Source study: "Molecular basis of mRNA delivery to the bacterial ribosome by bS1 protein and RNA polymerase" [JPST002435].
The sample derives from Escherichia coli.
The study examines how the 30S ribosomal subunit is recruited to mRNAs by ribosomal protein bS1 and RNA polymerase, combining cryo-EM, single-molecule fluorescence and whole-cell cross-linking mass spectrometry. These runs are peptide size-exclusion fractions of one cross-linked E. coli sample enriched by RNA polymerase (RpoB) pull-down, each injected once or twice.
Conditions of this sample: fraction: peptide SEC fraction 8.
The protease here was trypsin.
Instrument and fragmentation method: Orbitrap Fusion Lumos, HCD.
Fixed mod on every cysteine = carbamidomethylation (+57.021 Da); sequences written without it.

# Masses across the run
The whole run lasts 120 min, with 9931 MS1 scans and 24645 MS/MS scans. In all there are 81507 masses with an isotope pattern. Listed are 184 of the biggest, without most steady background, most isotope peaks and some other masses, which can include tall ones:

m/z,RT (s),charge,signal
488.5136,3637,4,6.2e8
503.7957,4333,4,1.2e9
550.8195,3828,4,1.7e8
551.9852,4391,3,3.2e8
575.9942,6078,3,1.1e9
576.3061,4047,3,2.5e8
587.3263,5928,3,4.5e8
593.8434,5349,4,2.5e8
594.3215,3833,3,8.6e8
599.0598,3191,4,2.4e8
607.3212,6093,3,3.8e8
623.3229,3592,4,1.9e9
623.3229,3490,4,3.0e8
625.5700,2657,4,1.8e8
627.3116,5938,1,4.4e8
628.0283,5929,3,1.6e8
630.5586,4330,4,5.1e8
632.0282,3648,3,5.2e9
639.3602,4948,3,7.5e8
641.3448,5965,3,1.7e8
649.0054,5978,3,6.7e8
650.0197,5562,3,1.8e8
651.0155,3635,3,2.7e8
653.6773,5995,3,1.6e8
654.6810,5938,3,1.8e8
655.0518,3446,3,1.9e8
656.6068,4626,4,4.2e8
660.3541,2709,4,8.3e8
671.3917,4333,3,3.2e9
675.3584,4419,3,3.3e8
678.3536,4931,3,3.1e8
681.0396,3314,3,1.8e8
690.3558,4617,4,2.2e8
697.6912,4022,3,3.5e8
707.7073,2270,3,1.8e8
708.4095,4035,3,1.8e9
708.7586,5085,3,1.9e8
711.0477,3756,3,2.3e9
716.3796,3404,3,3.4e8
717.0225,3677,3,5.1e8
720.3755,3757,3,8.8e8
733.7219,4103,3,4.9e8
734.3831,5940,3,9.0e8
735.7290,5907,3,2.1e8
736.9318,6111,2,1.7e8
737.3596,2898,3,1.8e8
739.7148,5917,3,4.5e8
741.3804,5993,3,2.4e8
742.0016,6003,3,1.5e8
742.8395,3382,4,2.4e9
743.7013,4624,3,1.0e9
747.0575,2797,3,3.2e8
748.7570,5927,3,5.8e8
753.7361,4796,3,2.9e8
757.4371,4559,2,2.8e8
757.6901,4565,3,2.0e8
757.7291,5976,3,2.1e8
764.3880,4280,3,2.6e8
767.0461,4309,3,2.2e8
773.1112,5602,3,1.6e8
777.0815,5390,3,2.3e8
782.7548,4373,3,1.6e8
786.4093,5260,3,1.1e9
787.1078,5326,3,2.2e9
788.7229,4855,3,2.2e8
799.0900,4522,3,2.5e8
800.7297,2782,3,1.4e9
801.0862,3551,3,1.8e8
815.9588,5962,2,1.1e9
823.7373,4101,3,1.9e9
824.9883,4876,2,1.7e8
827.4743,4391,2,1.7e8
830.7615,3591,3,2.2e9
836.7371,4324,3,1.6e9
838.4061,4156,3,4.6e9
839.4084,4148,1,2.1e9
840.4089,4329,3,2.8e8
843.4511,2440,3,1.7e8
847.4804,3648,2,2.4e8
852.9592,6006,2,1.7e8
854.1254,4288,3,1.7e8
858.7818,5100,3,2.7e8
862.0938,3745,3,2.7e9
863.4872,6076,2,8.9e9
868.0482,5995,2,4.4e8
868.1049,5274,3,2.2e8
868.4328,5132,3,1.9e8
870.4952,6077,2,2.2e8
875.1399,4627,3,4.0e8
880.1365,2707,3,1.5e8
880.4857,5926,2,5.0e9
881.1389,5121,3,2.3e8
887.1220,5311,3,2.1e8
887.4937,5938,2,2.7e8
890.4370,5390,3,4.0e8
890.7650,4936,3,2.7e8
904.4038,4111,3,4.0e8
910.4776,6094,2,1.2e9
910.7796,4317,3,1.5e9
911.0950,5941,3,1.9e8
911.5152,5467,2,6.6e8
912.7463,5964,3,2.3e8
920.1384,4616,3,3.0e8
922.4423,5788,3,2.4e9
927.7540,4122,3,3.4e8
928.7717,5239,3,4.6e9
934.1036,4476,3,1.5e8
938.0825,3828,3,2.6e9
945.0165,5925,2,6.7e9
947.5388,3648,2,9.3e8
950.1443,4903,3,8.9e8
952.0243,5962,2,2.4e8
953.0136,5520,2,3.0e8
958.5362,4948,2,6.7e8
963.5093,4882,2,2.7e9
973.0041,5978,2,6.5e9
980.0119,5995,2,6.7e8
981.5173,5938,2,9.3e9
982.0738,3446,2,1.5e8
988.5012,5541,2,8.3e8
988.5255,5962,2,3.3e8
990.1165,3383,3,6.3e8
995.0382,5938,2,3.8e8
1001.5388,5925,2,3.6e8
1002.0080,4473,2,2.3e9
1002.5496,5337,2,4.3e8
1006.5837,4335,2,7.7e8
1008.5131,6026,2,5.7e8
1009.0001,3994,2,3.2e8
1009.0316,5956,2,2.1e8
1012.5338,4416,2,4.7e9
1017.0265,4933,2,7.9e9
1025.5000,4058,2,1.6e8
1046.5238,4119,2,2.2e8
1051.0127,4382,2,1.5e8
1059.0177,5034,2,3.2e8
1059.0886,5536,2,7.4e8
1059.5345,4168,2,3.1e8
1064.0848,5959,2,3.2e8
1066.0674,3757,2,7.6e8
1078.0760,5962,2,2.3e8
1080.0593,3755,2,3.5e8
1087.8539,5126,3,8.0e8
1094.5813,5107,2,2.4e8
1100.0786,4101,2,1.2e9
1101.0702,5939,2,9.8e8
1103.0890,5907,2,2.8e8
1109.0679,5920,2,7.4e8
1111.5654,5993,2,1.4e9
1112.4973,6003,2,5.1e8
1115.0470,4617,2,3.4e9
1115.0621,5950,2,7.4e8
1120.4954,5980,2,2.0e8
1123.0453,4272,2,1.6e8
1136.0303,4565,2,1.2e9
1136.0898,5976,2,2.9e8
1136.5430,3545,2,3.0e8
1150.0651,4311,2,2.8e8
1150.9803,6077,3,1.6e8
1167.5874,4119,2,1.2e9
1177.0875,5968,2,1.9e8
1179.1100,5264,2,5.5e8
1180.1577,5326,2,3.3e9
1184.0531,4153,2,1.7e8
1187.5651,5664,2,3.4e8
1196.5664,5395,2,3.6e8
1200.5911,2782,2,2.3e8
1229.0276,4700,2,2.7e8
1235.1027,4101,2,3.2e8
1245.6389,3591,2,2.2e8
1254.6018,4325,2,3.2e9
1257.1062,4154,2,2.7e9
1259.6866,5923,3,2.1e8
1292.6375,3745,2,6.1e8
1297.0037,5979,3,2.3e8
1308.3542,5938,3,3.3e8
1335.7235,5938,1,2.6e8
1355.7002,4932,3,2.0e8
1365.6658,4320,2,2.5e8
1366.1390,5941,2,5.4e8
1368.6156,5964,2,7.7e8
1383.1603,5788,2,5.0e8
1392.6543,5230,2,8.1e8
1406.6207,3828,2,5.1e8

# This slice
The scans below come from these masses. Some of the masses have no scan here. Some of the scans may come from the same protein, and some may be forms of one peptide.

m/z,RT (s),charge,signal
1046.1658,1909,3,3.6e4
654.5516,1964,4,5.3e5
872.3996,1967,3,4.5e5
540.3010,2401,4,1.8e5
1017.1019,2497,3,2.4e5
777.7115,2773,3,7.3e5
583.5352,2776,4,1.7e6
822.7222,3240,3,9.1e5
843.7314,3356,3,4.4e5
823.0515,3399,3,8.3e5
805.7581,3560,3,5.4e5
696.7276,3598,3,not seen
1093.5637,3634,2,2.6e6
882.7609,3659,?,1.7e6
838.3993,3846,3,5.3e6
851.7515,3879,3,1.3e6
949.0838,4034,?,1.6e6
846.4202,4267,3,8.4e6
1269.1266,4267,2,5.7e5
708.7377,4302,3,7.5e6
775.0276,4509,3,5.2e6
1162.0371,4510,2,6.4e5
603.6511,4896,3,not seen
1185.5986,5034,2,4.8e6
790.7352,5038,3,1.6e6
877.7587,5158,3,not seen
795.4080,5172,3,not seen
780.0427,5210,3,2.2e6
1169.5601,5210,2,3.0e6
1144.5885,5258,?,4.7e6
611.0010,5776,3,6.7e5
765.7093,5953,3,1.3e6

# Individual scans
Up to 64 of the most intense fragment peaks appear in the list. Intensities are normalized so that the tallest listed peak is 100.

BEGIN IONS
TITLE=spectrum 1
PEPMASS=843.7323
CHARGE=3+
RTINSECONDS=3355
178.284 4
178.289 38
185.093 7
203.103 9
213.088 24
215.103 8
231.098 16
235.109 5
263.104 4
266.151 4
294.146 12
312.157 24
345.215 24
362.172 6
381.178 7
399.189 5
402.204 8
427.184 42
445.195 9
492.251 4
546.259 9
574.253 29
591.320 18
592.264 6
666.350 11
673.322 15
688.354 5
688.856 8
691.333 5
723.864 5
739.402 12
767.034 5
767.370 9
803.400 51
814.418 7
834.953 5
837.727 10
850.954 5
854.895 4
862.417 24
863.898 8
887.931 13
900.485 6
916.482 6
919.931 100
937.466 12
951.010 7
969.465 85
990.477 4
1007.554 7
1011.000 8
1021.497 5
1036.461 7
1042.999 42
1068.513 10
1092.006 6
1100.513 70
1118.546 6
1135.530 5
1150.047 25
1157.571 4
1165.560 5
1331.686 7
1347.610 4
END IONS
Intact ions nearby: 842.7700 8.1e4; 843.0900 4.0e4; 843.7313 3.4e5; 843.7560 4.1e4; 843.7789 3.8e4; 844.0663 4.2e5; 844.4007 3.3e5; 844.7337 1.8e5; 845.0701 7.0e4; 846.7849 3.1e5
Ion assignments: 345.215 = y(3), 492.251 = y(4), 591.320 = y(5), 803.400 = y(7), 402.204 = y(7)^2, 916.482 = y(8), 1331.686 = y(12), 666.350 = y(12)^2, 723.864 = y(13)^2, 862.417 = y(15)^2, 919.931 = y(16)^2, 969.465 = y(17)^2, 1042.999 = y(18)^2, 1100.513 = y(19)^2, 1150.047 = y(20)^2, 767.034 = y(20)^3, 231.098 = b(2), 445.195 = b(4), 592.264 = b(5), 691.333 = b(6), 863.898 = b(15)^2, 739.402 = y(7)-CH4SO, 887.931 = y(16)-CH4SO^2, 937.466 = y(17)-CH4SO^2, 1011.000 = y(18)-CH4SO^2, 1068.513 = y(19)-CH4SO^2, 1092.006 = y(19)-NH3^2, 213.088 = b(2)-H2O, 312.157 = b(3)-H2O, 427.184 = b(4)-H2O, 574.253 = b(5)-H2O, 673.322 = b(6)-H2O, 854.895 = b(15)-H2O^2, 203.103 = a(2), 837.727 = precursor-H2O^3, 215.103 = VD internal, 235.109 = DF-CO internal, 263.104 = DF internal, 362.172 = VDF internal, 767.370 = y(20)^3 isotope
Putative peptide: ETVDFVDNYDGTEKIPDVM[Oxidation]PTK
Confidence: near certain
From: DNA gyrase subunit A (gyrA, P0AES4)

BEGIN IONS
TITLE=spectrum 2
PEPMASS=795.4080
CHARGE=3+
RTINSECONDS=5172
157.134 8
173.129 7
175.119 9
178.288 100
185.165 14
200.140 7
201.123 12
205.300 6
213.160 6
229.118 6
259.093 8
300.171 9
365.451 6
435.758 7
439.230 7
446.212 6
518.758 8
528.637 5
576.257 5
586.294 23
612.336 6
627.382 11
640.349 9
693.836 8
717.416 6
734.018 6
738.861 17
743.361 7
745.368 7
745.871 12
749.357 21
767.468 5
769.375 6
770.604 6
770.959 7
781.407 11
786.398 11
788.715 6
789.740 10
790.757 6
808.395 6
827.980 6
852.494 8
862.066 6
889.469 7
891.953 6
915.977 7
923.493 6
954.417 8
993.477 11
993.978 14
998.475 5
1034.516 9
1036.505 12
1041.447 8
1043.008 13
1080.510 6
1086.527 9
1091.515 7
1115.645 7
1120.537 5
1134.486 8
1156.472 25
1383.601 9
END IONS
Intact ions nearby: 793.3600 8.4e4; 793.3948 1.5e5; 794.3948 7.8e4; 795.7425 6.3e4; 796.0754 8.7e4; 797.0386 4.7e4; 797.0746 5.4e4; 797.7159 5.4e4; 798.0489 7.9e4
Ion assignments: -
Putative peptide: not identified

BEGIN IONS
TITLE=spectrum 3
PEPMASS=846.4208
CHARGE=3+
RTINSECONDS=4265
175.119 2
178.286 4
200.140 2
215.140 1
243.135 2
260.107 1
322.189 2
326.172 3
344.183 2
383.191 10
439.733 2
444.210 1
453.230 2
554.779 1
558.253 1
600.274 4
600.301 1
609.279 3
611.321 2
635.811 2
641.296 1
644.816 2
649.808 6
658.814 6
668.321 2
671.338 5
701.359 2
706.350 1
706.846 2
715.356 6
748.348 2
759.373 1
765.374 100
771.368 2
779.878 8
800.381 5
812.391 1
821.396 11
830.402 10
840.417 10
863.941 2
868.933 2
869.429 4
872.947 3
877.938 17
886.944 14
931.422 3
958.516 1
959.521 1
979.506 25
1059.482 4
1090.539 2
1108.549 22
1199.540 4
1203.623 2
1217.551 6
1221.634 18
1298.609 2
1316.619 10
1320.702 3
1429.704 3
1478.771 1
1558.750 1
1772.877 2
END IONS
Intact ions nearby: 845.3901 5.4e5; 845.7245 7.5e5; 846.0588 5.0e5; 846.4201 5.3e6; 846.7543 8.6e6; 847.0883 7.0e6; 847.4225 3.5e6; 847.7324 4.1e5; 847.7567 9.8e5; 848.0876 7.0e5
Ion assignments: 175.119 = y(1), 322.189 = y(2), 453.230 = y(3), 668.321 = y(5), 765.374 = y(6), 383.191 = y(6)^2, 439.733 = y(7)^2, 979.506 = y(8), 1108.549 = y(9), 554.779 = y(9)^2, 1221.634 = y(10), 611.321 = y(10)^2, 1320.702 = y(11), 1478.771 = y(13), 200.140 = b(2), 444.210 = b(4), 558.253 = b(5), 671.338 = b(6), 800.381 = b(7), 931.422 = b(8), 1059.482 = b(9), 1217.551 = b(11), 609.279 = b(11)^2, 1316.619 = b(12), 658.814 = b(12)^2, 1429.704 = b(13), 715.356 = b(13)^2, 1558.750 = b(14), 779.878 = b(14)^2, 830.402 = b(15)^2, 1772.877 = b(16), 886.944 = b(16)^2, 748.348 = y(6)-NH3, 1090.539 = y(9)-H2O, 1203.623 = y(10)-H2O, 1199.540 = b(11)-H2O, 600.274 = b(11)-H2O^2, 1298.609 = b(12)-H2O, 649.808 = b(12)-H2O^2, 706.350 = b(13)-H2O^2, 706.846 = b(13)-NH3^2, 771.368 = b(14)-NH3^2, 821.396 = b(15)-H2O^2, 877.938 = b(16)-H2O^2, 840.417 = precursor-H2O^3, 215.140 = TL internal, 243.135 = IE internal, 260.107 = MQ internal, 326.172 = LET-H2O internal, 344.183 = LET internal
Putative peptide: AKEDNIEMQGTVLETLPNTMFR
Confidence: near certain
From: Translation initiation factor IF-1 (infA, P69224)

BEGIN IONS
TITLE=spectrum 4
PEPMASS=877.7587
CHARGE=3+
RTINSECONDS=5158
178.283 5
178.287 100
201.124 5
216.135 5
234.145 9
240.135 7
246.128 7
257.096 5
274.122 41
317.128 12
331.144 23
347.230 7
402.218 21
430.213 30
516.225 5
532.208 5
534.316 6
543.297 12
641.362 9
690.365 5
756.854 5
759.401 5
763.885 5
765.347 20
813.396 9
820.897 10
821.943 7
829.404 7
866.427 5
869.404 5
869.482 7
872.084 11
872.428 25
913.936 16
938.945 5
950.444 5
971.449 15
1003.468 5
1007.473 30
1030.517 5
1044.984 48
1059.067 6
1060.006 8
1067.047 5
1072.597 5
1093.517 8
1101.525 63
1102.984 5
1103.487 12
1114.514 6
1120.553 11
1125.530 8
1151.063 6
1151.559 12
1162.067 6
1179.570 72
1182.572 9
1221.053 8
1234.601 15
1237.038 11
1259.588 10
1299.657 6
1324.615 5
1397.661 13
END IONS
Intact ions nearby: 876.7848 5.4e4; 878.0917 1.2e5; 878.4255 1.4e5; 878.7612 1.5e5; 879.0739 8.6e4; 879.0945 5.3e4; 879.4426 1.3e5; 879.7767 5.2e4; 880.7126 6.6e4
Ion assignments: 234.145 = y(2), 347.230 = y(3), 765.347 = y(6), 1007.473 = y(8), 1120.553 = y(9), 820.897 = y(13)^2, 913.936 = y(14)^2, 971.449 = y(15)^2, 1044.984 = y(16)^2, 1101.525 = y(17)^2, 1151.063 = y(18)^2, 1179.570 = y(19)^2, 1259.588 = y(20)^2, 274.122 = b(2), 331.144 = b(3), 430.213 = b(4), 543.297 = b(5), 690.365 = b(6), 1234.601 = b(10), 1397.661 = b(11), 216.135 = y(2)-H2O, 246.128 = a(2), 402.218 = a(4), 872.084 = precursor-NH3^3, 201.124 = IS internal, 317.128 = CGV internal, 532.208 = ELCE internal, 1151.559 = y(18)^2 isotope
Putative peptide: LCGVIFDWDKYNLELCEEISK
Confidence: near certain
From: Inducible lysine decarboxylase (cadA, P0A9H4)

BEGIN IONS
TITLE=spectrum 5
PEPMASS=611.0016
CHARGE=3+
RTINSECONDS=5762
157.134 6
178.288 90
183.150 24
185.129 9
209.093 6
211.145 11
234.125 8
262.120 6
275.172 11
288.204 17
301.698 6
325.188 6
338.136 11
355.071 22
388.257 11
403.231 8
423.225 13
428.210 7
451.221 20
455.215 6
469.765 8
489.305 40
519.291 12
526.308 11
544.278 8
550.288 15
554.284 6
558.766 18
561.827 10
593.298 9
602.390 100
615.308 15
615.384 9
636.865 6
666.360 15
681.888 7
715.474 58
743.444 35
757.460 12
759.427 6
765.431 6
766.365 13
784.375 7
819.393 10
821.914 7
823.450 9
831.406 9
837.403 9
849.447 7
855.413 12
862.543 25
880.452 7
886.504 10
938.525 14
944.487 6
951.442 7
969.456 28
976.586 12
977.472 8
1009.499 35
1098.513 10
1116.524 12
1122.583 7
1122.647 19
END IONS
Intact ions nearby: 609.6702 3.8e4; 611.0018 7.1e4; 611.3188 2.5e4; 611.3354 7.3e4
Ion assignments: 275.172 = y(3), 388.257 = y(4), 489.305 = y(5), 602.390 = y(6), 301.698 = y(6)^2, 715.474 = y(7), 862.543 = y(8), 976.586 = y(9), 681.888 = y(13)^2, 784.375 = b(7), 855.413 = b(8), 969.456 = b(9), 1116.524 = b(10), 209.093 = b(2)-H2O, 338.136 = b(3)-H2O, 451.221 = b(4)-H2O, 550.288 = b(5)-H2O, 766.365 = b(7)-H2O, 837.403 = b(8)-H2O, 951.442 = b(9)-H2O, 1098.513 = b(10)-H2O, 234.125 = NF-CO internal, 262.120 = NF internal, 554.284 = PEIVD internal
Putative peptide: EPEIVDTANFLITLGAK
Confidence: near certain
From: UDP-N-acetylglucosamine 1-carboxyvinyltransferase (murA, Q8X9J9)

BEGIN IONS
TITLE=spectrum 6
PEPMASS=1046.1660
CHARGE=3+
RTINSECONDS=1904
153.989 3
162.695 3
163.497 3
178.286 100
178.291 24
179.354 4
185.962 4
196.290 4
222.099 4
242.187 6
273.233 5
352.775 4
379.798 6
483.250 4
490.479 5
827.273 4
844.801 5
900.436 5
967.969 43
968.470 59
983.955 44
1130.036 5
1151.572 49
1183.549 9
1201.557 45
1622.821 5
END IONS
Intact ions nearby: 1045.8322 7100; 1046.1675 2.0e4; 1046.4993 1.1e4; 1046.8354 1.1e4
Ion assignments: 1201.557 = y(11), 968.470 = b(17)^2, 1130.036 = b(20)^2, 1183.549 = y(11)-H2O
Putative peptide: HRITHGQTGDTTRHSYSGHEQTTQTGSR
Confidence: long shot
From: Filaggrin-2 (FLG2, Q5D862, Homo sapiens), a common contaminant, if the peptide is right

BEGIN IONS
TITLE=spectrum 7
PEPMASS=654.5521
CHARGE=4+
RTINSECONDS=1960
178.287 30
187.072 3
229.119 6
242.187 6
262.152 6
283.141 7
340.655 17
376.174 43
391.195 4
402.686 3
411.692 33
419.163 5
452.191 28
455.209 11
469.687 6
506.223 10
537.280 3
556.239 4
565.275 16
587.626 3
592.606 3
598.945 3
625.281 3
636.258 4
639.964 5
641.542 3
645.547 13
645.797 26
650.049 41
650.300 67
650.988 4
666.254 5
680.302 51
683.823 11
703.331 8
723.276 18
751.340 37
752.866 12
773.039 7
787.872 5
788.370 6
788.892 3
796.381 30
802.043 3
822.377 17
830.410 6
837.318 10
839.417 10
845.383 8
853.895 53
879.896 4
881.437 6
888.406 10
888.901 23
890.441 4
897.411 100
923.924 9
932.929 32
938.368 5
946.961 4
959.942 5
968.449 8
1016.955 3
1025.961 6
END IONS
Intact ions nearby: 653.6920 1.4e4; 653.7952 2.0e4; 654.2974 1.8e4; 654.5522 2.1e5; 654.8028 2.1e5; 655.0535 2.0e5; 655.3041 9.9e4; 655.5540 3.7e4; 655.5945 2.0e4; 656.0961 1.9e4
Ion assignments: 262.152 = y(2), 391.195 = y(3), 506.223 = y(4), 666.254 = y(5), 723.276 = y(6), 837.318 = y(7), 419.163 = y(7)^2, 938.368 = y(8), 469.687 = y(8)^2, 625.281 = y(11)^2, 703.331 = y(12)^2, 752.866 = y(13)^2, 796.381 = y(14)^2, 853.895 = y(15)^2, 897.411 = y(16)^2, 932.929 = y(17)^2, 968.449 = y(18)^2, 1025.961 = y(19)^2, 452.191 = b(5), 565.275 = b(6), 283.141 = b(6)^2, 680.302 = b(7), 340.655 = b(7)^2, 751.340 = b(8), 376.174 = b(8)^2, 822.377 = b(9), 411.692 = b(9)^2, 455.209 = b(10)^2, 556.239 = b(12)^2, 683.823 = b(14)^2, 788.892 = b(16)^2, 839.417 = b(17)^2, 946.961 = b(19)^2, 787.872 = y(14)-NH3^2, 845.383 = y(15)-NH3^2, 888.406 = y(16)-H2O^2, 888.901 = y(16)-NH3^2, 923.924 = y(17)-H2O^2, 959.942 = y(18)-NH3^2, 1016.955 = y(19)-H2O^2, 402.686 = b(9)-H2O^2, 830.410 = b(17)-H2O^2, 537.280 = a(6), 650.049 = precursor-H2O^4, 650.300 = precursor-NH3^4, 187.072 = DA internal, 229.119 = LD internal, 788.370 = y(14)-NH3^2 isotope
Putative peptide: HGDAALDAASDSVRPLTTNGCDESR
Confidence: near certain
From: Phosphohistidine phosphatase SixA (sixA, P76502)

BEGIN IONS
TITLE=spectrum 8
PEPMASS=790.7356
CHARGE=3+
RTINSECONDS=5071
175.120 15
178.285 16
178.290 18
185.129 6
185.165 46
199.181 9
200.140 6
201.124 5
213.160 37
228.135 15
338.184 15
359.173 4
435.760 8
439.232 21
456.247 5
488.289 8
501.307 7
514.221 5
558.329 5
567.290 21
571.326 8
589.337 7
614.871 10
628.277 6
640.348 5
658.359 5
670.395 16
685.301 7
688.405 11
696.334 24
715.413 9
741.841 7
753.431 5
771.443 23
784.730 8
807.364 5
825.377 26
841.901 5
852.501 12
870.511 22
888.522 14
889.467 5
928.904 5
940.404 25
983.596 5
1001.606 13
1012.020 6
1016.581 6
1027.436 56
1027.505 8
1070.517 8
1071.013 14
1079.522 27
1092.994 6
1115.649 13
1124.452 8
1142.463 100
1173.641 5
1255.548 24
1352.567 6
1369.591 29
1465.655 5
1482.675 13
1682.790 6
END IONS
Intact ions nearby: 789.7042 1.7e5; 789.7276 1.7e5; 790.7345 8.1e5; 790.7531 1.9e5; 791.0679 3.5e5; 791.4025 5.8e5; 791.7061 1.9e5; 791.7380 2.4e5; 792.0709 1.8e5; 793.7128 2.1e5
Ion assignments: 175.120 = y(1), 338.184 = y(2), 439.232 = y(3), 567.290 = y(4), 696.334 = y(5), 825.377 = y(6), 940.404 = y(7), 1027.436 = y(8), 514.221 = y(8)^2, 1142.463 = y(9), 1255.548 = y(10), 628.277 = y(10)^2, 1369.591 = y(11), 685.301 = y(11)^2, 1482.675 = y(12), 741.841 = y(12)^2, 1682.790 = y(14), 841.901 = y(14)^2, 1079.522 = y(19)^2, 213.160 = b(2), 488.289 = b(5), 589.337 = b(6), 688.405 = b(7), 888.522 = b(9), 1001.606 = b(10), 1115.649 = b(11), 807.364 = y(6)-H2O, 1124.452 = y(9)-H2O, 1352.567 = y(11)-NH3, 1465.655 = y(12)-NH3, 1070.517 = y(19)-H2O^2, 1071.013 = y(19)-NH3^2, 571.326 = b(6)-H2O, 670.395 = b(7)-H2O, 771.443 = b(8)-H2O, 870.511 = b(9)-H2O, 983.596 = b(10)-H2O, 185.165 = a(2), 784.730 = precursor-H2O^3, 200.140 = LN-CO internal, 201.124 = TV internal, 228.135 = LN internal, 456.247 = LNLD internal
Putative peptide: VIFGATVTVLNLDSDEEQTYR
Confidence: near certain
From: Transcription elongation factor GreA (greA, P0A6W7)

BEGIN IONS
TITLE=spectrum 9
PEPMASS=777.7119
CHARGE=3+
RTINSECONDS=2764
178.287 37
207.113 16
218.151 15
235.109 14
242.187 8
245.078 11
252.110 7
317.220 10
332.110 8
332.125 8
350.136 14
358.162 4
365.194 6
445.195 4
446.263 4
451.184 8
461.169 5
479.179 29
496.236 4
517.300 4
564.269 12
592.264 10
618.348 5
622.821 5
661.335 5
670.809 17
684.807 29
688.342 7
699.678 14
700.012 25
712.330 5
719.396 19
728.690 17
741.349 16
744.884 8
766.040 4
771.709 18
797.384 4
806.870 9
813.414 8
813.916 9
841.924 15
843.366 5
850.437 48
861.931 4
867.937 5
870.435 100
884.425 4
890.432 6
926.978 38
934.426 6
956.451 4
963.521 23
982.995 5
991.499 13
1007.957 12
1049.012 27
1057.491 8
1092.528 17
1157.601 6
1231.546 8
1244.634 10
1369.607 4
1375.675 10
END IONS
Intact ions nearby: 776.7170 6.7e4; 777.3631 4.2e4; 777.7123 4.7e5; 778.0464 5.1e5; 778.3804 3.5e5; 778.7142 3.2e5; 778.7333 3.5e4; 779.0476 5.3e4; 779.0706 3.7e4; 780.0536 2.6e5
Ion assignments: 218.151 = y(2), 317.220 = y(3), 446.263 = y(4), 517.300 = y(5), 618.348 = y(6), 719.396 = y(7), 850.437 = y(8), 963.521 = y(9), 1157.601 = y(11), 1244.634 = y(12), 622.821 = y(12)^2, 1375.675 = y(13), 688.342 = y(13)^2, 744.884 = y(14)^2, 813.414 = y(15)^2, 841.924 = y(16)^2, 870.435 = y(17)^2, 926.978 = y(18)^2, 991.499 = y(19)^2, 661.335 = y(19)^3, 1049.012 = y(20)^2, 699.678 = y(20)^3, 1092.528 = y(21)^2, 728.690 = y(21)^3, 235.109 = b(2), 350.136 = b(3), 479.179 = b(4), 592.264 = b(5), 843.366 = b(8), 956.451 = b(9), 1231.546 = b(12), 684.807 = b(13)^2, 741.349 = b(14)^2, 806.870 = b(15)^2, 1007.957 = b(19)^2, 1057.491 = b(20)^2, 982.995 = y(19)-NH3^2, 332.125 = b(3)-H2O, 461.169 = b(4)-H2O, 934.426 = b(18)-H2O^2, 207.113 = a(2), 451.184 = a(4), 564.269 = a(5), 771.709 = precursor-H2O^3, 245.078 = DE internal, 252.110 = GGH internal, 332.110 = SDE internal, 358.162 = DEI internal, 365.194 = IGGH internal, 445.195 = SDEI internal, 700.012 = y(20)^3 isotope, 813.916 = y(15)^2 isotope
Putative peptide: FSDEIGGHLMSGHIMTTAEVAK
Confidence: near certain
From: Riboflavin synthase (ribC, P0AFU8)

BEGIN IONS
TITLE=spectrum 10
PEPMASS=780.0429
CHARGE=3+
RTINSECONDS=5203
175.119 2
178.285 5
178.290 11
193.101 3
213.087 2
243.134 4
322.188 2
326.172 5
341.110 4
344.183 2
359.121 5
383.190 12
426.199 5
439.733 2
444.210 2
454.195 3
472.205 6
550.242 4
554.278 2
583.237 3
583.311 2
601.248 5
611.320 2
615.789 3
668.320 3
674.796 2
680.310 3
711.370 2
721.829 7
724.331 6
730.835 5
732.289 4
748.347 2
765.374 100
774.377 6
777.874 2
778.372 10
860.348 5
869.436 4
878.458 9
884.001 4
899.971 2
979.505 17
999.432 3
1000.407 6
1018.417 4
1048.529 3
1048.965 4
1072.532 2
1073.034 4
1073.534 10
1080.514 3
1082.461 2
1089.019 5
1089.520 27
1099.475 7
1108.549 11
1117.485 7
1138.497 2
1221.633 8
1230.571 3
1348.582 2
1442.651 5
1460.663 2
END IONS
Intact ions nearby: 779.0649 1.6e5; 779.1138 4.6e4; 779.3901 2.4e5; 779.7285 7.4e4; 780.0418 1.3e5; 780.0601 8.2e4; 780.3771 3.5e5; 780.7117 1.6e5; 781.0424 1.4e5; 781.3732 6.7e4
Compared with scan 3, the neutral mass is about 199.13 Da lighter. Recurring here: that scan's y(5), y(6), y(6)^2, y(7)^2, y(8), y(9), y(10) and y(10)^2. Moved by the same mass: that scan's b(5) to 359.121 (b(3) here), b(6) to 472.205 (b(4) here), b(7) to 601.248 (b(5) here), b(8) to 732.289 (b(6) here), b(9) to 860.348 (b(7) here).
Ion assignments: 175.119 = y(1), 322.188 = y(2), 554.278 = y(4), 668.320 = y(5), 765.374 = y(6), 383.190 = y(6)^2, 878.458 = y(7), 439.733 = y(7)^2, 979.505 = y(8), 1108.549 = y(9), 1221.633 = y(10), 611.320 = y(10)^2, 869.436 = y(15)^2, 359.121 = b(3), 472.205 = b(4), 601.248 = b(5), 732.289 = b(6), 860.348 = b(7), 1018.417 = b(9), 1117.485 = b(10), 1230.571 = b(11), 1460.663 = b(13), 748.347 = y(6)-NH3, 341.110 = b(3)-H2O, 454.195 = b(4)-H2O, 583.237 = b(5)-H2O, 1000.407 = b(9)-H2O, 1099.475 = b(10)-H2O, 1442.651 = b(13)-H2O, 444.210 = a(4), 243.134 = IE internal, 326.172 = LET-H2O internal, 344.183 = LET internal
Putative peptide: EDNIEMQGTVLETLPNTMFR
Confidence: near certain
From: Translation initiation factor IF-1 (infA, P69224)

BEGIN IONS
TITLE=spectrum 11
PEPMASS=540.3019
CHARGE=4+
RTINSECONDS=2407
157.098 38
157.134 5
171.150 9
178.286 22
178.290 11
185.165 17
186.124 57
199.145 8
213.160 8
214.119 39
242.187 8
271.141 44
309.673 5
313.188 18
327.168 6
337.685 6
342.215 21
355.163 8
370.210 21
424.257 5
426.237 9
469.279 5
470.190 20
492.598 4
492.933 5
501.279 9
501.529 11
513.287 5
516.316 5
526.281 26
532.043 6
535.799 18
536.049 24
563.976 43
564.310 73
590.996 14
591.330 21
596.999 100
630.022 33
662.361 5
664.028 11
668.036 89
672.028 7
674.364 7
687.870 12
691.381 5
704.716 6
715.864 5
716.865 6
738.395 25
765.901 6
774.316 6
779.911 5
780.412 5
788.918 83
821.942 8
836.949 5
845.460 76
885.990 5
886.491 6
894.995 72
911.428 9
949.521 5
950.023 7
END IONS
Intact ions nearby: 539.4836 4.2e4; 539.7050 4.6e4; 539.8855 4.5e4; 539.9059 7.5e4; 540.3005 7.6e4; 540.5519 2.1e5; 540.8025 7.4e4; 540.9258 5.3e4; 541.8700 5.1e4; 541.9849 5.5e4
Ion assignments: 674.364 = y(5), 337.685 = y(5)^2, 687.870 = y(12)^2, 738.395 = y(13)^2, 492.598 = y(13)^3, 788.918 = y(14)^2, 526.281 = y(14)^3, 845.460 = y(15)^2, 563.976 = y(15)^3, 894.995 = y(16)^2, 596.999 = y(16)^3, 630.022 = y(17)^3, 668.036 = y(18)^3, 501.279 = y(18)^4, 157.098 = b(2), 271.141 = b(3), 370.210 = b(4), 469.279 = b(5), 242.187 = y(2)-H2O, 779.911 = y(14)-H2O^2, 780.412 = y(14)-NH3^2, 836.949 = y(15)-NH3^2, 885.990 = y(16)-H2O^2, 342.215 = a(4), 535.799 = precursor-H2O^4, 536.049 = precursor-NH3^4, 171.150 = VV-CO internal, 185.165 = VL-CO internal, 186.124 = VN-CO internal, 199.145 = VV internal, 213.160 = VL internal, 214.119 = VN internal, 313.188 = VNV internal, 492.933 = y(13)^3 isotope, 501.529 = y(18)^4 isotope, 564.310 = y(15)^3 isotope, 886.491 = y(16)-H2O^2 isotope
Putative peptide: GVNVVLTTGRPYAGVHNYLK
Confidence: very likely
From: Sugar phosphatase YidA (yidA, P0A8Y5)

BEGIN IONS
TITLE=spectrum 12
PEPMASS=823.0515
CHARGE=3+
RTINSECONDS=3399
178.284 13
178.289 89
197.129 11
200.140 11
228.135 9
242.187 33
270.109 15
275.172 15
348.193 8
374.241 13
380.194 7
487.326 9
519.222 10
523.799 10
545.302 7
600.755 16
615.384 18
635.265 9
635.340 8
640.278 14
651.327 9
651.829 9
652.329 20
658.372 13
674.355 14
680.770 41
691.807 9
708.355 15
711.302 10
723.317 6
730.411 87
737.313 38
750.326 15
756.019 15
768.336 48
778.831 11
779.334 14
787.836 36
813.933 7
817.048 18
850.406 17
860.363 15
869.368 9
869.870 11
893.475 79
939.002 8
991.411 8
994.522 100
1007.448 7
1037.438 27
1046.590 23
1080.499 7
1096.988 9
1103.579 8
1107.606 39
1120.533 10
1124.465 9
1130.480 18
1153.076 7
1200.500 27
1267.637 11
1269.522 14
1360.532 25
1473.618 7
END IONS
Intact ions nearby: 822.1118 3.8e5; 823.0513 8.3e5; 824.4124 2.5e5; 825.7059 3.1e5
Ion assignments: 275.172 = y(2), 374.241 = y(3), 487.326 = y(4), 615.384 = y(6), 730.411 = y(7), 893.475 = y(8), 994.522 = y(9), 1107.606 = y(10), 1267.637 = y(11), 850.406 = y(15)^2, 380.194 = b(3), 640.278 = b(5), 768.336 = b(6), 1037.438 = b(9), 519.222 = b(9)^2, 1200.500 = b(10), 600.755 = b(10)^2, 1360.532 = b(11), 680.770 = b(11)^2, 1473.618 = b(12), 737.313 = b(12)^2, 787.836 = b(13)^2, 869.368 = b(14)^2, 1096.988 = b(19)^2, 545.302 = y(10)-H2O^2, 750.326 = b(6)-H2O, 778.831 = b(13)-H2O^2, 860.363 = b(14)-H2O^2, 817.048 = precursor-H2O^3, 200.140 = VQ-CO internal, 228.135 = VQ internal, 270.109 = PGD internal, 779.334 = b(13)-H2O^2 isotope, 869.870 = b(14)^2 isotope
Putative peptide: ELHMEQPGDYCITYN[Deamidated]GALVQK
Confidence: near certain
From: Sugar phosphatase YidA (yidA, P0A8Y5)

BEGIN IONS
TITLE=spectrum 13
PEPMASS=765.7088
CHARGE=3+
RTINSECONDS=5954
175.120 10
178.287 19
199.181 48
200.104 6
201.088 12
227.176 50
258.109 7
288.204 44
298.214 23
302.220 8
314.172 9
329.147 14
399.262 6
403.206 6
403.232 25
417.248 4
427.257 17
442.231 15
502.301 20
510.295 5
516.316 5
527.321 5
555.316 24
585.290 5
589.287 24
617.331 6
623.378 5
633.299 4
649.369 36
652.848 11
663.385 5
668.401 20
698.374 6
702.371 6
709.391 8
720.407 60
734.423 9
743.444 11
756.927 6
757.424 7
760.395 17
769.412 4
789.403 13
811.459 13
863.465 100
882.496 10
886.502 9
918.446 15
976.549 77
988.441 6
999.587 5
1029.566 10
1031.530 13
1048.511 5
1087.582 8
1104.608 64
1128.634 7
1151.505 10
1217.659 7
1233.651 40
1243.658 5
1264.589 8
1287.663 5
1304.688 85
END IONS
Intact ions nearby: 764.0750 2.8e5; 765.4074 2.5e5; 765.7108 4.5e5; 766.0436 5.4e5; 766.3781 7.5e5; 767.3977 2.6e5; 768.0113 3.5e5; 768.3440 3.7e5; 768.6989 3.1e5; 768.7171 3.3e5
Ion assignments: 175.120 = y(1), 403.206 = y(3), 589.287 = y(4), 702.371 = y(5), 789.403 = y(6), 918.446 = y(7), 1031.530 = y(8), 1048.511 = y(18)^2, 200.104 = b(2), 988.441 = b(10), 1151.505 = b(11), 1264.589 = b(12)
Putative peptide: AQSPAGFAEEYIIESIWNNR
Confidence: very likely
From: Fatty acid metabolism regulator protein (fadR, P0A8V8)

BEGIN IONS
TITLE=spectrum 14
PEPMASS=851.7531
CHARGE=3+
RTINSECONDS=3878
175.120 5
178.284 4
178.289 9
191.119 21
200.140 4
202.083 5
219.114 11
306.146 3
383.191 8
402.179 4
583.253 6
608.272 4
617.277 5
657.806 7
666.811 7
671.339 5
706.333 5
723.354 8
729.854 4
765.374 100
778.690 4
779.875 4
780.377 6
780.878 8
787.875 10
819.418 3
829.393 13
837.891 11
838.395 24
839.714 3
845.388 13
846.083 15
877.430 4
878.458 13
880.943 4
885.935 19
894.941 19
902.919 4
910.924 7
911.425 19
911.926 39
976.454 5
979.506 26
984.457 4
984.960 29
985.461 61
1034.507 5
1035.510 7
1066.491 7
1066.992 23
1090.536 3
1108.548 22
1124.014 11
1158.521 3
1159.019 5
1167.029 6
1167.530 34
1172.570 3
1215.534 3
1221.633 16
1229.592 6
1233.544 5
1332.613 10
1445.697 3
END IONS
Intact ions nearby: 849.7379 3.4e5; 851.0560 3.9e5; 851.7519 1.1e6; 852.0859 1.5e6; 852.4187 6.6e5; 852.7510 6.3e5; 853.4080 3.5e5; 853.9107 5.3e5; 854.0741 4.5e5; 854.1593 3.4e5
Compared with scan 3, this peptide measures about 16.00 Da heavier. Shared peaks include scan 3's b(2), b(6), y(1), y(6), y(6)^2, y(8), y(9) and y(10). Shifted by that mass, divided by the ion's charge: scan 3's b(11) to 1233.544, b(11)^2 to 617.277, b(12) to 1332.613, b(12)^2 to 666.811, b(13) to 1445.697.
Ion assignments: 175.120 = y(1), 765.374 = y(6), 383.191 = y(6)^2, 878.458 = y(7), 979.506 = y(8), 1108.548 = y(9), 1221.633 = y(10), 877.430 = y(15)^2, 200.140 = b(2), 671.339 = b(6), 1233.544 = b(11), 617.277 = b(11)^2, 1332.613 = b(12), 666.811 = b(12)^2, 1445.697 = b(13), 723.354 = b(13)^2, 787.875 = b(14)^2, 838.395 = b(15)^2, 894.941 = b(16)^2, 1090.536 = y(9)-H2O, 1215.534 = b(11)-H2O, 608.272 = b(11)-H2O^2, 657.806 = b(12)-H2O^2, 829.393 = b(15)-H2O^2, 885.935 = b(16)-H2O^2, 846.083 = precursor-NH3^3
Putative peptide: AKEDNIEM[Oxidation]QGTVLETLPNTMFR
Confidence: very likely
From: Translation initiation factor IF-1 (infA, P69224)

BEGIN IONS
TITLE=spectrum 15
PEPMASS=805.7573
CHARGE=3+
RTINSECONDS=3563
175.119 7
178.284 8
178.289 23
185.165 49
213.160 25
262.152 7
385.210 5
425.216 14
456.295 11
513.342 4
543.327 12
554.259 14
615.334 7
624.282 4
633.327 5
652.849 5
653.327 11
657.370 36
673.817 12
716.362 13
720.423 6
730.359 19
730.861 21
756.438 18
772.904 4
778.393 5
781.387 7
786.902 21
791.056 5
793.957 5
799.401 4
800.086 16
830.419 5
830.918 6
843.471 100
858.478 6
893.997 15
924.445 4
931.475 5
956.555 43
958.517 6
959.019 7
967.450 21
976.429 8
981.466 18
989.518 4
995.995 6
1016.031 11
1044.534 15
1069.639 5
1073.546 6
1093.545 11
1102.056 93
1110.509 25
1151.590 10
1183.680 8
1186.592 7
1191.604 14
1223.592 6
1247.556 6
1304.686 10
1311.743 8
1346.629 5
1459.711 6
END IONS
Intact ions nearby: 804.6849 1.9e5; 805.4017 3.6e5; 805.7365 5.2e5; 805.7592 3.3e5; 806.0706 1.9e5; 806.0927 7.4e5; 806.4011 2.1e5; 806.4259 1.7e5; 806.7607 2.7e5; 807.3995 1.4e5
Ion assignments: -
Putative peptide: no peptide assigned

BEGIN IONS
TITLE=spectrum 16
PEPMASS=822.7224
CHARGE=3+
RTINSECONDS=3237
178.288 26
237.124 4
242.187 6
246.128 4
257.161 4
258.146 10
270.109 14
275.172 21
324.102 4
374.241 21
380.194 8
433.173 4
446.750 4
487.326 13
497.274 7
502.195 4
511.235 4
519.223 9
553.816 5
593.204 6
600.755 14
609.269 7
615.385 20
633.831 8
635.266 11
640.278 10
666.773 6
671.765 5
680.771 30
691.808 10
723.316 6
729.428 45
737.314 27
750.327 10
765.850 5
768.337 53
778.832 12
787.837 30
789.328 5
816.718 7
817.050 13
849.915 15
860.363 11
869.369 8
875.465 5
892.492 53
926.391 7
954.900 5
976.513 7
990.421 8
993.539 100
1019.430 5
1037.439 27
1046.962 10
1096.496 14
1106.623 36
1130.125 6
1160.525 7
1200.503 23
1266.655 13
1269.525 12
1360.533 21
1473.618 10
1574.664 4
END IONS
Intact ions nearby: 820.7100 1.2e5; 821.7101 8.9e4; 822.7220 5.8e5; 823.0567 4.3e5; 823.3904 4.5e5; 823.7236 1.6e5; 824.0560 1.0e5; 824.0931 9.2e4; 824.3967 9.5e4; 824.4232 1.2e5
Against scan 12, this peptide measures about 0.99 Da lighter. The peaks in common include that scan's b(12), b(12)^2, b(13)^2, b(14)^2, y(2), y(3), y(4) and y(6). Moved by the same mass, divided by the ion's charge: that scan's b(19)^2 to 1096.496, y(7) to 729.428, y(8) to 892.492, y(9) to 993.539, y(10) to 1106.623.
Ion assignments: 275.172 = y(2), 374.241 = y(3), 487.326 = y(4), 615.385 = y(6), 729.428 = y(7), 892.492 = y(8), 446.750 = y(8)^2, 993.539 = y(9), 497.274 = y(9)^2, 1106.623 = y(10), 553.816 = y(10)^2, 1266.655 = y(11), 633.831 = y(11)^2, 849.915 = y(15)^2, 380.194 = b(3), 511.235 = b(4), 640.278 = b(5), 768.337 = b(6), 1037.439 = b(9), 519.223 = b(9)^2, 1200.503 = b(10), 600.755 = b(10)^2, 1360.533 = b(11), 680.771 = b(11)^2, 1473.618 = b(12), 737.314 = b(12)^2, 1574.664 = b(13), 787.837 = b(13)^2, 869.369 = b(14)^2, 926.391 = b(15)^2, 954.900 = b(16)^2, 990.421 = b(17)^2, 1046.962 = b(18)^2, 1096.496 = b(19)^2, 1160.525 = b(20)^2, 257.161 = y(2)-H2O, 258.146 = y(2)-NH3, 875.465 = y(8)-NH3, 976.513 = y(9)-NH3, 750.327 = b(6)-H2O, 1019.430 = b(9)-H2O, 671.765 = b(11)-H2O^2, 778.832 = b(13)-H2O^2, 860.363 = b(14)-H2O^2, 816.718 = precursor-H2O^3, 817.050 = precursor-NH3^3, 270.109 = PGD internal, 324.102 = YC internal, 433.173 = PGDY internal, 593.204 = PGDYC internal
Putative peptide: ELHMEQPGDYCITYNGALVQK
Confidence: near certain
From: Sugar phosphatase YidA (yidA, P0A8Y5)

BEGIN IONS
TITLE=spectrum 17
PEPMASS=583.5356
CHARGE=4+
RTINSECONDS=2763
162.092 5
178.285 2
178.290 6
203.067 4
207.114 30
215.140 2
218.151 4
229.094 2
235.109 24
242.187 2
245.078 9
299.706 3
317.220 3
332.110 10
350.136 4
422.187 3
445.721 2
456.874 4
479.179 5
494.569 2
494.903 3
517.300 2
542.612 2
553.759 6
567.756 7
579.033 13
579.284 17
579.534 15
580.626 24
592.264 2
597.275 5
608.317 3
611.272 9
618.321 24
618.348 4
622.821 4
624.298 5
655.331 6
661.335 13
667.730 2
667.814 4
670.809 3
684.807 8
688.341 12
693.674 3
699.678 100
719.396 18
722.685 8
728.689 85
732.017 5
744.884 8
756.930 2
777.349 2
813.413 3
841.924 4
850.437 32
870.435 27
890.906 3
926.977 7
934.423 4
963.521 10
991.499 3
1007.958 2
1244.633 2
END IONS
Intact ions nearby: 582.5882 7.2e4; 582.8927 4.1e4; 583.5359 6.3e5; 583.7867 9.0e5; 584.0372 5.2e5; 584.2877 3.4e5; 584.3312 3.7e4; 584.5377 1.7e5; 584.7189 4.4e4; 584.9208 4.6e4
The same neutral mass as scan 9, at another charge and at about the same time. The peaks in common include scan 9's y(15)^2, y(16)^2, y(17)^2, y(18)^2, y(19)^2, y(19)^3, y(20)^3 and y(21)^3.
Ion assignments: 218.151 = y(2), 317.220 = y(3), 517.300 = y(5), 618.348 = y(6), 719.396 = y(7), 850.437 = y(8), 963.521 = y(9), 1244.633 = y(12), 622.821 = y(12)^2, 688.341 = y(13)^2, 744.884 = y(14)^2, 813.413 = y(15)^2, 542.612 = y(15)^3, 841.924 = y(16)^2, 870.435 = y(17)^2, 580.626 = y(17)^3, 926.977 = y(18)^2, 618.321 = y(18)^3, 991.499 = y(19)^2, 661.335 = y(19)^3, 699.678 = y(20)^3, 728.689 = y(21)^3, 235.109 = b(2), 350.136 = b(3), 479.179 = b(4), 592.264 = b(5), 422.187 = b(8)^2, 684.807 = b(13)^2, 456.874 = b(13)^3, 494.569 = b(14)^3, 1007.958 = b(19)^2, 934.423 = b(18)-H2O^2, 207.114 = a(2), 579.033 = precursor-H2O^4, 579.284 = precursor-NH3^4, 203.067 = SD internal, 245.078 = DE internal, 332.110 = SDE internal, 494.903 = b(14)^3 isotope, 579.534 = precursor-NH3^4 isotope
Putative peptide: FSDEIGGHLMSGHIMTTAEVAK
Confidence: near certain
From: Riboflavin synthase (ribC, P0AFU8)

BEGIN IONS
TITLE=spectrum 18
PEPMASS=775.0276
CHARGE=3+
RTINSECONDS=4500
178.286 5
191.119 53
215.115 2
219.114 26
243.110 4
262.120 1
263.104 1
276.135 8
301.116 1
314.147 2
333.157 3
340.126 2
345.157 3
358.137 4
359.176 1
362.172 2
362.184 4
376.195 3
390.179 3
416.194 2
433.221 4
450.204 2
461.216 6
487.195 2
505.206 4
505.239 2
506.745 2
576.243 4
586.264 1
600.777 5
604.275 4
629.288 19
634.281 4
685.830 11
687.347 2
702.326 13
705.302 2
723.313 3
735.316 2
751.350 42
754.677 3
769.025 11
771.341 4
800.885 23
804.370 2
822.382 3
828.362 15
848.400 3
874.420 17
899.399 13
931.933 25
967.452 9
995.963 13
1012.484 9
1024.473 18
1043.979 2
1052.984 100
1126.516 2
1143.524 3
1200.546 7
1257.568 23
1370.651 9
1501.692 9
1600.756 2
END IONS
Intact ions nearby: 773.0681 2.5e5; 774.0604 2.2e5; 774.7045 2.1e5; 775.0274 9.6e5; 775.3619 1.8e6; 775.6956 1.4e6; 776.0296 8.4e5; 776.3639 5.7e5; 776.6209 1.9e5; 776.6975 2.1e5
Ion assignments: 376.195 = y(4), 505.239 = y(5), 634.281 = y(6), 771.341 = y(7), 828.362 = y(8), 899.399 = y(9), 450.204 = y(9)^2, 1012.484 = y(10), 506.745 = y(10)^2, 1143.524 = y(11), 1200.546 = y(12), 600.777 = y(12)^2, 1257.568 = y(13), 629.288 = y(13)^2, 1370.651 = y(14), 685.830 = y(14)^2, 1501.692 = y(15), 751.350 = y(15)^2, 1600.756 = y(16), 800.885 = y(16)^2, 874.420 = y(17)^2, 931.933 = y(18)^2, 967.452 = y(19)^2, 995.963 = y(20)^2, 1024.473 = y(21)^2, 1052.984 = y(22)^2, 702.326 = y(22)^3, 1126.516 = y(23)^2, 219.114 = b(2), 276.135 = b(3), 333.157 = b(4), 390.179 = b(5), 461.216 = b(6), 576.243 = b(7), 723.313 = b(8), 822.382 = b(9), 215.115 = y(2)-NH3, 1043.979 = y(22)-H2O^2, 705.302 = b(8)-H2O, 804.370 = b(9)-H2O, 191.119 = a(2), 362.184 = a(5), 433.221 = a(6), 769.025 = precursor-H2O^3, 243.110 = GGGA internal, 262.120 = FGG internal, 263.104 = DF internal, 301.116 = GGAD internal, 359.176 = MLGG internal, 362.172 = DFV internal
Putative peptide: AFGGGADFVMLGGMLAGHEESGGR
Confidence: near certain
From: GMP reductase (guaC, Q8X984)

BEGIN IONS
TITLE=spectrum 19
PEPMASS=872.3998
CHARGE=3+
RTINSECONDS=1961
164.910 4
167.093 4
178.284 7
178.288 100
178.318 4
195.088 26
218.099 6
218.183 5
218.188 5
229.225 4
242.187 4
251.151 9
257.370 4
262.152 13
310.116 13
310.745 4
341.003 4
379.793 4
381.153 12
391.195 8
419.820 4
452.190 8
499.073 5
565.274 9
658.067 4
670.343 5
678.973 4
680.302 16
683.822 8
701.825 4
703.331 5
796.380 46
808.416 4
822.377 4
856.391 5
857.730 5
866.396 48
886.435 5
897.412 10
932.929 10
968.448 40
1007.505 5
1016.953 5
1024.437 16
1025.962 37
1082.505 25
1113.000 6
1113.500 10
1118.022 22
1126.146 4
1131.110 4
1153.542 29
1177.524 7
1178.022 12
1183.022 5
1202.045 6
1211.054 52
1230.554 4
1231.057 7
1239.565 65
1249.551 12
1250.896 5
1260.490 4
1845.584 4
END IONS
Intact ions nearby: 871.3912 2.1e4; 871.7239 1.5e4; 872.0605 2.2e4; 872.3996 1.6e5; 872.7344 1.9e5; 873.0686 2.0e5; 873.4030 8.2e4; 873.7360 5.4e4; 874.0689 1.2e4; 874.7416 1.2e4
The same neutral mass as scan 7, at another charge and at about the same time. Recurring here: that scan's y(2), y(3), y(12)^2, y(14)^2, y(16)^2, y(17)^2, y(18)^2 and y(19)^2.
Ion assignments: 262.152 = y(2), 391.195 = y(3), 1249.551 = y(11), 703.331 = y(12)^2, 796.380 = y(14)^2, 897.412 = y(16)^2, 932.929 = y(17)^2, 968.448 = y(18)^2, 1025.962 = y(19)^2, 1082.505 = y(20)^2, 1118.022 = y(21)^2, 1153.542 = y(22)^2, 1211.054 = y(23)^2, 1239.565 = y(24)^2, 195.088 = b(2), 310.116 = b(3), 381.153 = b(4), 452.190 = b(5), 565.274 = b(6), 680.302 = b(7), 822.377 = b(9), 1024.437 = b(11), 683.822 = b(14)^2, 1113.000 = b(22)^2, 1177.524 = b(23)^2, 1016.953 = y(19)-H2O^2, 1202.045 = y(23)-H2O^2, 1230.554 = y(24)-H2O^2, 1231.057 = y(24)-NH3^2, 167.093 = a(2), 866.396 = precursor-H2O^3, 1113.500 = b(22)^2 isotope, 1178.022 = b(23)^2 isotope
Putative peptide: HGDAALDAASDSVRPLTTNGCDESR
Confidence: near certain
From: Phosphohistidine phosphatase SixA (sixA, P76502)

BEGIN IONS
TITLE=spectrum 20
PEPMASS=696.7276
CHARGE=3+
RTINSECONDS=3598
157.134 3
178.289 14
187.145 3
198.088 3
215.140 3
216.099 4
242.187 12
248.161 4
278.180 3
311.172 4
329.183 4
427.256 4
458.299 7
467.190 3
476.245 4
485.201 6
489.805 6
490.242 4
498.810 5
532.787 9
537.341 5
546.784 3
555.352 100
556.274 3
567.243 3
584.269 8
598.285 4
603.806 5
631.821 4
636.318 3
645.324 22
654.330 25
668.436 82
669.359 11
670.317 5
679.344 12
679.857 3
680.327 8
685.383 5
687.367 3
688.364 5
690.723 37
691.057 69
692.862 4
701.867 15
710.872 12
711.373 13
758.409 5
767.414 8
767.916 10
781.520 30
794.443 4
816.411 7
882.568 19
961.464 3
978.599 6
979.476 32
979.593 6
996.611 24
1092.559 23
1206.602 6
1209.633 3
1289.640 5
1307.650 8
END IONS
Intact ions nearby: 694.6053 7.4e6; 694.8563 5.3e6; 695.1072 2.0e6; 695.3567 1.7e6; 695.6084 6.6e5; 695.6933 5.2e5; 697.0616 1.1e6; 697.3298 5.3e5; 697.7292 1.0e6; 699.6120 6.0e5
Ion assignments: 248.161 = y(2), 458.299 = y(4), 555.352 = y(5), 278.180 = y(5)^2, 668.436 = y(6), 781.520 = y(7), 882.568 = y(8), 996.611 = y(9), 498.810 = y(9)^2, 242.187 = b(2), 687.367 = b(6), 816.411 = b(7), 979.476 = b(8), 490.242 = b(8)^2, 1092.559 = b(9), 546.784 = b(9)^2, 1206.602 = b(10), 603.806 = b(10)^2, 1307.650 = b(11), 654.330 = b(11)^2, 710.872 = b(12)^2, 767.414 = b(13)^2, 537.341 = y(5)-H2O, 978.599 = y(9)-H2O, 979.593 = y(9)-NH3, 489.805 = y(9)-H2O^2, 669.359 = b(6)-H2O, 961.464 = b(8)-H2O, 1289.640 = b(11)-H2O, 645.324 = b(11)-H2O^2, 701.867 = b(12)-H2O^2, 758.409 = b(13)-H2O^2, 690.723 = precursor-H2O^3, 691.057 = precursor-NH3^3, 187.145 = TI-CO internal, 198.088 = NT-H2O internal, 215.140 = TI internal, 216.099 = NT internal, 311.172 = INT-H2O internal, 329.183 = INT internal, 711.373 = b(12)^2 isotope, 767.916 = b(13)^2 isotope
Putative peptide: IKQTTDEYINTILPPLTK
Confidence: near certain
From: Inducible lysine decarboxylase (cadA, P0A9H4)

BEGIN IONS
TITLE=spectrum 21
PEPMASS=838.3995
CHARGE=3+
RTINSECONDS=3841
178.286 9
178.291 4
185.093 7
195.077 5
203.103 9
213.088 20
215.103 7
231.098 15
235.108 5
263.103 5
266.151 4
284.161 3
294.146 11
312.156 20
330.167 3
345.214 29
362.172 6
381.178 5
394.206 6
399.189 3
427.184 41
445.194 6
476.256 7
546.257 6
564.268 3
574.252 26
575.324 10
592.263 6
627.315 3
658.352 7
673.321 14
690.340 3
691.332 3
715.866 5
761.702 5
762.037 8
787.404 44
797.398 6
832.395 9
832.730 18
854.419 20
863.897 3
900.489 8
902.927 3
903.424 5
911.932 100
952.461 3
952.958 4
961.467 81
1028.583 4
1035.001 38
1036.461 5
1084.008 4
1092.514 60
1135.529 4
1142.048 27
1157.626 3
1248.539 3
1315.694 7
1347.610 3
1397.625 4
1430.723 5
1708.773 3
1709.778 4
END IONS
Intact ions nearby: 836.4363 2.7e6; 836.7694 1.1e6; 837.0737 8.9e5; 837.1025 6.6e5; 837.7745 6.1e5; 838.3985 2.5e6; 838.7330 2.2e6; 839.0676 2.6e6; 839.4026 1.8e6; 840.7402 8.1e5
Relative to scan 1, this peptide measures about 16.00 Da lighter. Recurring here: scan 1's b(2), b(4), b(5), b(6), b(15)^2 and y(3). Shifted by that mass, divided by the ion's charge: that scan's y(4) to 476.256, y(5) to 575.324, y(7) to 787.404, y(7)^2 to 394.206, y(8) to 900.489.
Ion assignments: 345.214 = y(3), 476.256 = y(4), 575.324 = y(5), 787.404 = y(7), 394.206 = y(7)^2, 900.489 = y(8), 1028.583 = y(9), 1157.626 = y(10), 1315.694 = y(12), 658.352 = y(12)^2, 1430.723 = y(13), 715.866 = y(13)^2, 797.398 = y(14)^2, 854.419 = y(15)^2, 911.932 = y(16)^2, 961.467 = y(17)^2, 1035.001 = y(18)^2, 1092.514 = y(19)^2, 1142.048 = y(20)^2, 761.702 = y(20)^3, 231.098 = b(2), 330.167 = b(3), 445.194 = b(4), 592.263 = b(5), 691.332 = b(6), 863.897 = b(15)^2, 902.927 = y(16)-H2O^2, 952.461 = y(17)-H2O^2, 952.958 = y(17)-NH3^2, 1084.008 = y(19)-NH3^2, 213.088 = b(2)-H2O, 312.156 = b(3)-H2O, 427.184 = b(4)-H2O, 574.252 = b(5)-H2O, 673.321 = b(6)-H2O, 1708.773 = b(15)-H2O, 903.424 = b(16)-H2O^2, 203.103 = a(2), 564.268 = a(5), 832.395 = precursor-H2O^3, 832.730 = precursor-NH3^3, 215.103 = VD internal, 235.108 = DF-CO internal, 263.103 = DF internal, 362.172 = VDF internal, 762.037 = y(20)^3 isotope, 1709.778 = b(15)-H2O isotope
Putative peptide: ETVDFVDNYDGTEKIPDVMPTK
Confidence: near certain
From: DNA gyrase subunit A (gyrA, P0AES4)

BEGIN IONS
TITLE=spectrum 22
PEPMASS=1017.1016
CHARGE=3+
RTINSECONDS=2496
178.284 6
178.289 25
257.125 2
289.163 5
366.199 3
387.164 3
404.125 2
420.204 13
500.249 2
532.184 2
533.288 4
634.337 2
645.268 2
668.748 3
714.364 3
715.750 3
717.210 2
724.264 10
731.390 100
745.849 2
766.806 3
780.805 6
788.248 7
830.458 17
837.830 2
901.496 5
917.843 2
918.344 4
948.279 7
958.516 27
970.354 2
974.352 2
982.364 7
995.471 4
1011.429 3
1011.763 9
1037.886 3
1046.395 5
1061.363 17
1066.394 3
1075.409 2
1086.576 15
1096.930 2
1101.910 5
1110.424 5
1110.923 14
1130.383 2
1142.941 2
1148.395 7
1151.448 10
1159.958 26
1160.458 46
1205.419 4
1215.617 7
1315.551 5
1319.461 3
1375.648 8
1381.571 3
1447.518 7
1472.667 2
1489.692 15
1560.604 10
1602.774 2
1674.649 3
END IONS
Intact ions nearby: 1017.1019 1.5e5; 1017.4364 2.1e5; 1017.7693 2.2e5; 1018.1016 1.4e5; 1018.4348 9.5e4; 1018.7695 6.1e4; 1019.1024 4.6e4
Ion assignments: 289.163 = y(2), 420.204 = y(3), 533.288 = y(4), 634.337 = y(5), 731.390 = y(6), 366.199 = y(6)^2, 830.458 = y(7), 901.496 = y(8), 958.516 = y(9), 1086.576 = y(10), 1215.617 = y(11), 1375.648 = y(12), 1489.692 = y(13), 1602.774 = y(14), 717.210 = b(6), 788.248 = b(7), 948.279 = b(8), 1061.363 = b(9), 1148.395 = b(10), 1205.419 = b(11), 1319.461 = b(12), 1447.518 = b(13), 724.264 = b(13)^2, 1560.604 = b(14), 780.805 = b(14)^2, 1674.649 = b(15), 837.830 = b(15)^2, 917.843 = b(16)^2, 982.364 = b(17)^2, 1046.395 = b(18)^2, 1110.424 = b(20)^2, 1159.958 = b(21)^2, 1315.551 = b(24)^2, 714.364 = y(6)-NH3, 1472.667 = y(13)-NH3, 1130.383 = b(10)-H2O, 715.750 = b(13)-NH3^2, 1037.886 = b(18)-NH3^2, 1066.394 = b(19)-NH3^2, 1101.910 = b(20)-NH3^2, 1151.448 = b(21)-NH3^2, 1011.429 = precursor-NH3^3, 257.125 = QGA internal, 387.164 = SGNQ internal, 404.125 = NCE internal, 532.184 = NCEQ internal, 918.344 = b(16)^2 isotope, 1011.763 = precursor-NH3^3 isotope, 1160.458 = b(21)^2 isotope
Putative peptide: SCGHCDACISGNQINCEQGAVPTIMNR
Confidence: near certain
From: Aldehyde reductase Ahr (ahr, P27250)

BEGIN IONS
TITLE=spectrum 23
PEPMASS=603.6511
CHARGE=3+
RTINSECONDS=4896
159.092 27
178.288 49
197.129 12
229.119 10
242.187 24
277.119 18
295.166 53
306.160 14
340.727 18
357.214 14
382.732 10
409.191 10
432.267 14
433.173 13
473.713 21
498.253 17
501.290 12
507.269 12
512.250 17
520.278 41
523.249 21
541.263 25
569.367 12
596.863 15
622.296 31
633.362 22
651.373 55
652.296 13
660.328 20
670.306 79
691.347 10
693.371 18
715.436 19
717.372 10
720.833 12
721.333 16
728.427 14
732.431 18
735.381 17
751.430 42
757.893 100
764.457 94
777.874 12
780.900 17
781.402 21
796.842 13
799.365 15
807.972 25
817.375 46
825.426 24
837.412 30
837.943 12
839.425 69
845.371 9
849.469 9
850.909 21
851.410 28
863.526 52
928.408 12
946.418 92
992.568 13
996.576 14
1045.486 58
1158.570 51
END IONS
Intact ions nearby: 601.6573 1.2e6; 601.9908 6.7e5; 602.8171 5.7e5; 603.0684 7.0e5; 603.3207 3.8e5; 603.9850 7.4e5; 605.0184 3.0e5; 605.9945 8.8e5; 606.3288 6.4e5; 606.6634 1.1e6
Ion assignments: 295.166 = y(2), 651.373 = y(5), 764.457 = y(6), 382.732 = y(6)^2, 863.526 = y(7), 432.267 = y(7)^2, 992.568 = y(8), 541.263 = b(6), 670.306 = b(7), 817.375 = b(8), 946.418 = b(9), 1045.486 = b(10), 1158.570 = b(11), 693.371 = b(13)^2, 757.893 = b(14)^2, 839.425 = b(15)^2, 633.362 = y(5)-H2O, 523.249 = b(6)-H2O, 652.296 = b(7)-H2O, 799.365 = b(8)-H2O, 928.408 = b(9)-H2O, 229.119 = EV internal, 242.187 = IK internal, 277.119 = EF internal, 357.214 = KVE internal, 520.278 = KVEY internal
Putative peptide: TPGGEVEFEVIKVEYL
Confidence: likely
Not ruled out: PTGGEVEFEVIKVEYL (long shot)
The peaks leave doubt about the order of one residue pair.
From: Transcription elongation factor GreA (greA, P0A6W7), if the peptide is right

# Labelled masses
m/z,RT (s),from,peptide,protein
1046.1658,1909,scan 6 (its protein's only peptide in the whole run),HRITHGQTGDTTRHSYSGHEQTTQTGSR (only a guess),"FLG2 of Homo sapiens, a contaminant, if the peptide is right (rests on one peptide)"
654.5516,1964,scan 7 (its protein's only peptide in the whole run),HGDAALDAASDSVRPLTTNGCDESR,sixA (rests on one peptide)
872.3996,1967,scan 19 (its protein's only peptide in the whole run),HGDAALDAASDSVRPLTTNGCDESR,sixA (rests on one peptide)
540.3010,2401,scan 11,GVNVVLTTGRPYAGVHNYLK,yidA
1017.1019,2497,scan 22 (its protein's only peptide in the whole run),SCGHCDACISGNQINCEQGAVPTIMNR,ahr (rests on one peptide)
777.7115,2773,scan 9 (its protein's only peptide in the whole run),FSDEIGGHLMSGHIMTTAEVAK,ribC (rests on one peptide)
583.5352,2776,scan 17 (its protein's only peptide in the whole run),FSDEIGGHLMSGHIMTTAEVAK,ribC (rests on one peptide)
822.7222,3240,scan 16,ELHMEQPGDYCITYNGALVQK,yidA
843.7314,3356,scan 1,ETVDFVDNYDGTEKIPDVM[Oxidation]PTK,gyrA
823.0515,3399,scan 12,ELHMEQPGDYCITYN[Deamidated]GALVQK,yidA
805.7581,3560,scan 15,unlabelled,-
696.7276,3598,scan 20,IKQTTDEYINTILPPLTK,cadA
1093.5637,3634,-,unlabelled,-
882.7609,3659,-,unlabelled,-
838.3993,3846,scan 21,ETVDFVDNYDGTEKIPDVMPTK,gyrA
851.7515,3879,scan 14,AKEDNIEM[Oxidation]QGTVLETLPNTMFR,infA
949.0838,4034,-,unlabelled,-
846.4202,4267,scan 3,AKEDNIEMQGTVLETLPNTMFR,infA
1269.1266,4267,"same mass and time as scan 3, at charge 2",AKEDNIEMQGTVLETLPNTMFR,infA
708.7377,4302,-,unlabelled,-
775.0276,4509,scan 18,AFGGGADFVMLGGMLAGHEESGGR,guaC
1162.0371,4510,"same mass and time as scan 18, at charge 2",AFGGGADFVMLGGMLAGHEESGGR,guaC
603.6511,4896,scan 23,TPGGEVEFEVIKVEYL (uncertain),"greA, if the peptide is right"
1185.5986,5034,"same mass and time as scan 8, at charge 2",VIFGATVTVLNLDSDEEQTYR,greA
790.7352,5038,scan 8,VIFGATVTVLNLDSDEEQTYR,greA
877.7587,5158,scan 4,LCGVIFDWDKYNLELCEEISK,cadA
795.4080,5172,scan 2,unlabelled,-
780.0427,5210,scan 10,EDNIEMQGTVLETLPNTMFR,infA
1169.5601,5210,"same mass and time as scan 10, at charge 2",EDNIEMQGTVLETLPNTMFR,infA
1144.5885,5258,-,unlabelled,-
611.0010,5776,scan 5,EPEIVDTANFLITLGAK,murA
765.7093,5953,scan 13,AQSPAGFAEEYIIESIWNNR,fadR

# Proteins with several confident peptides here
- Scans 3, 10 and 14: 2 peptides of Translation initiation factor IF-1 (infA, P69224). These scans cover residues 2-23 of its 72 residues.
- Scans 4 and 20: 2 peptides of Inducible lysine decarboxylase (cadA, P0A9H4). These scans cover residues 52-72 and 117-134 of its 715 residues.
- Scans 11, 12 and 16: 2 peptides of Sugar phosphatase YidA (yidA, P0A8Y5). These scans cover residues 36-76 of its 270 residues.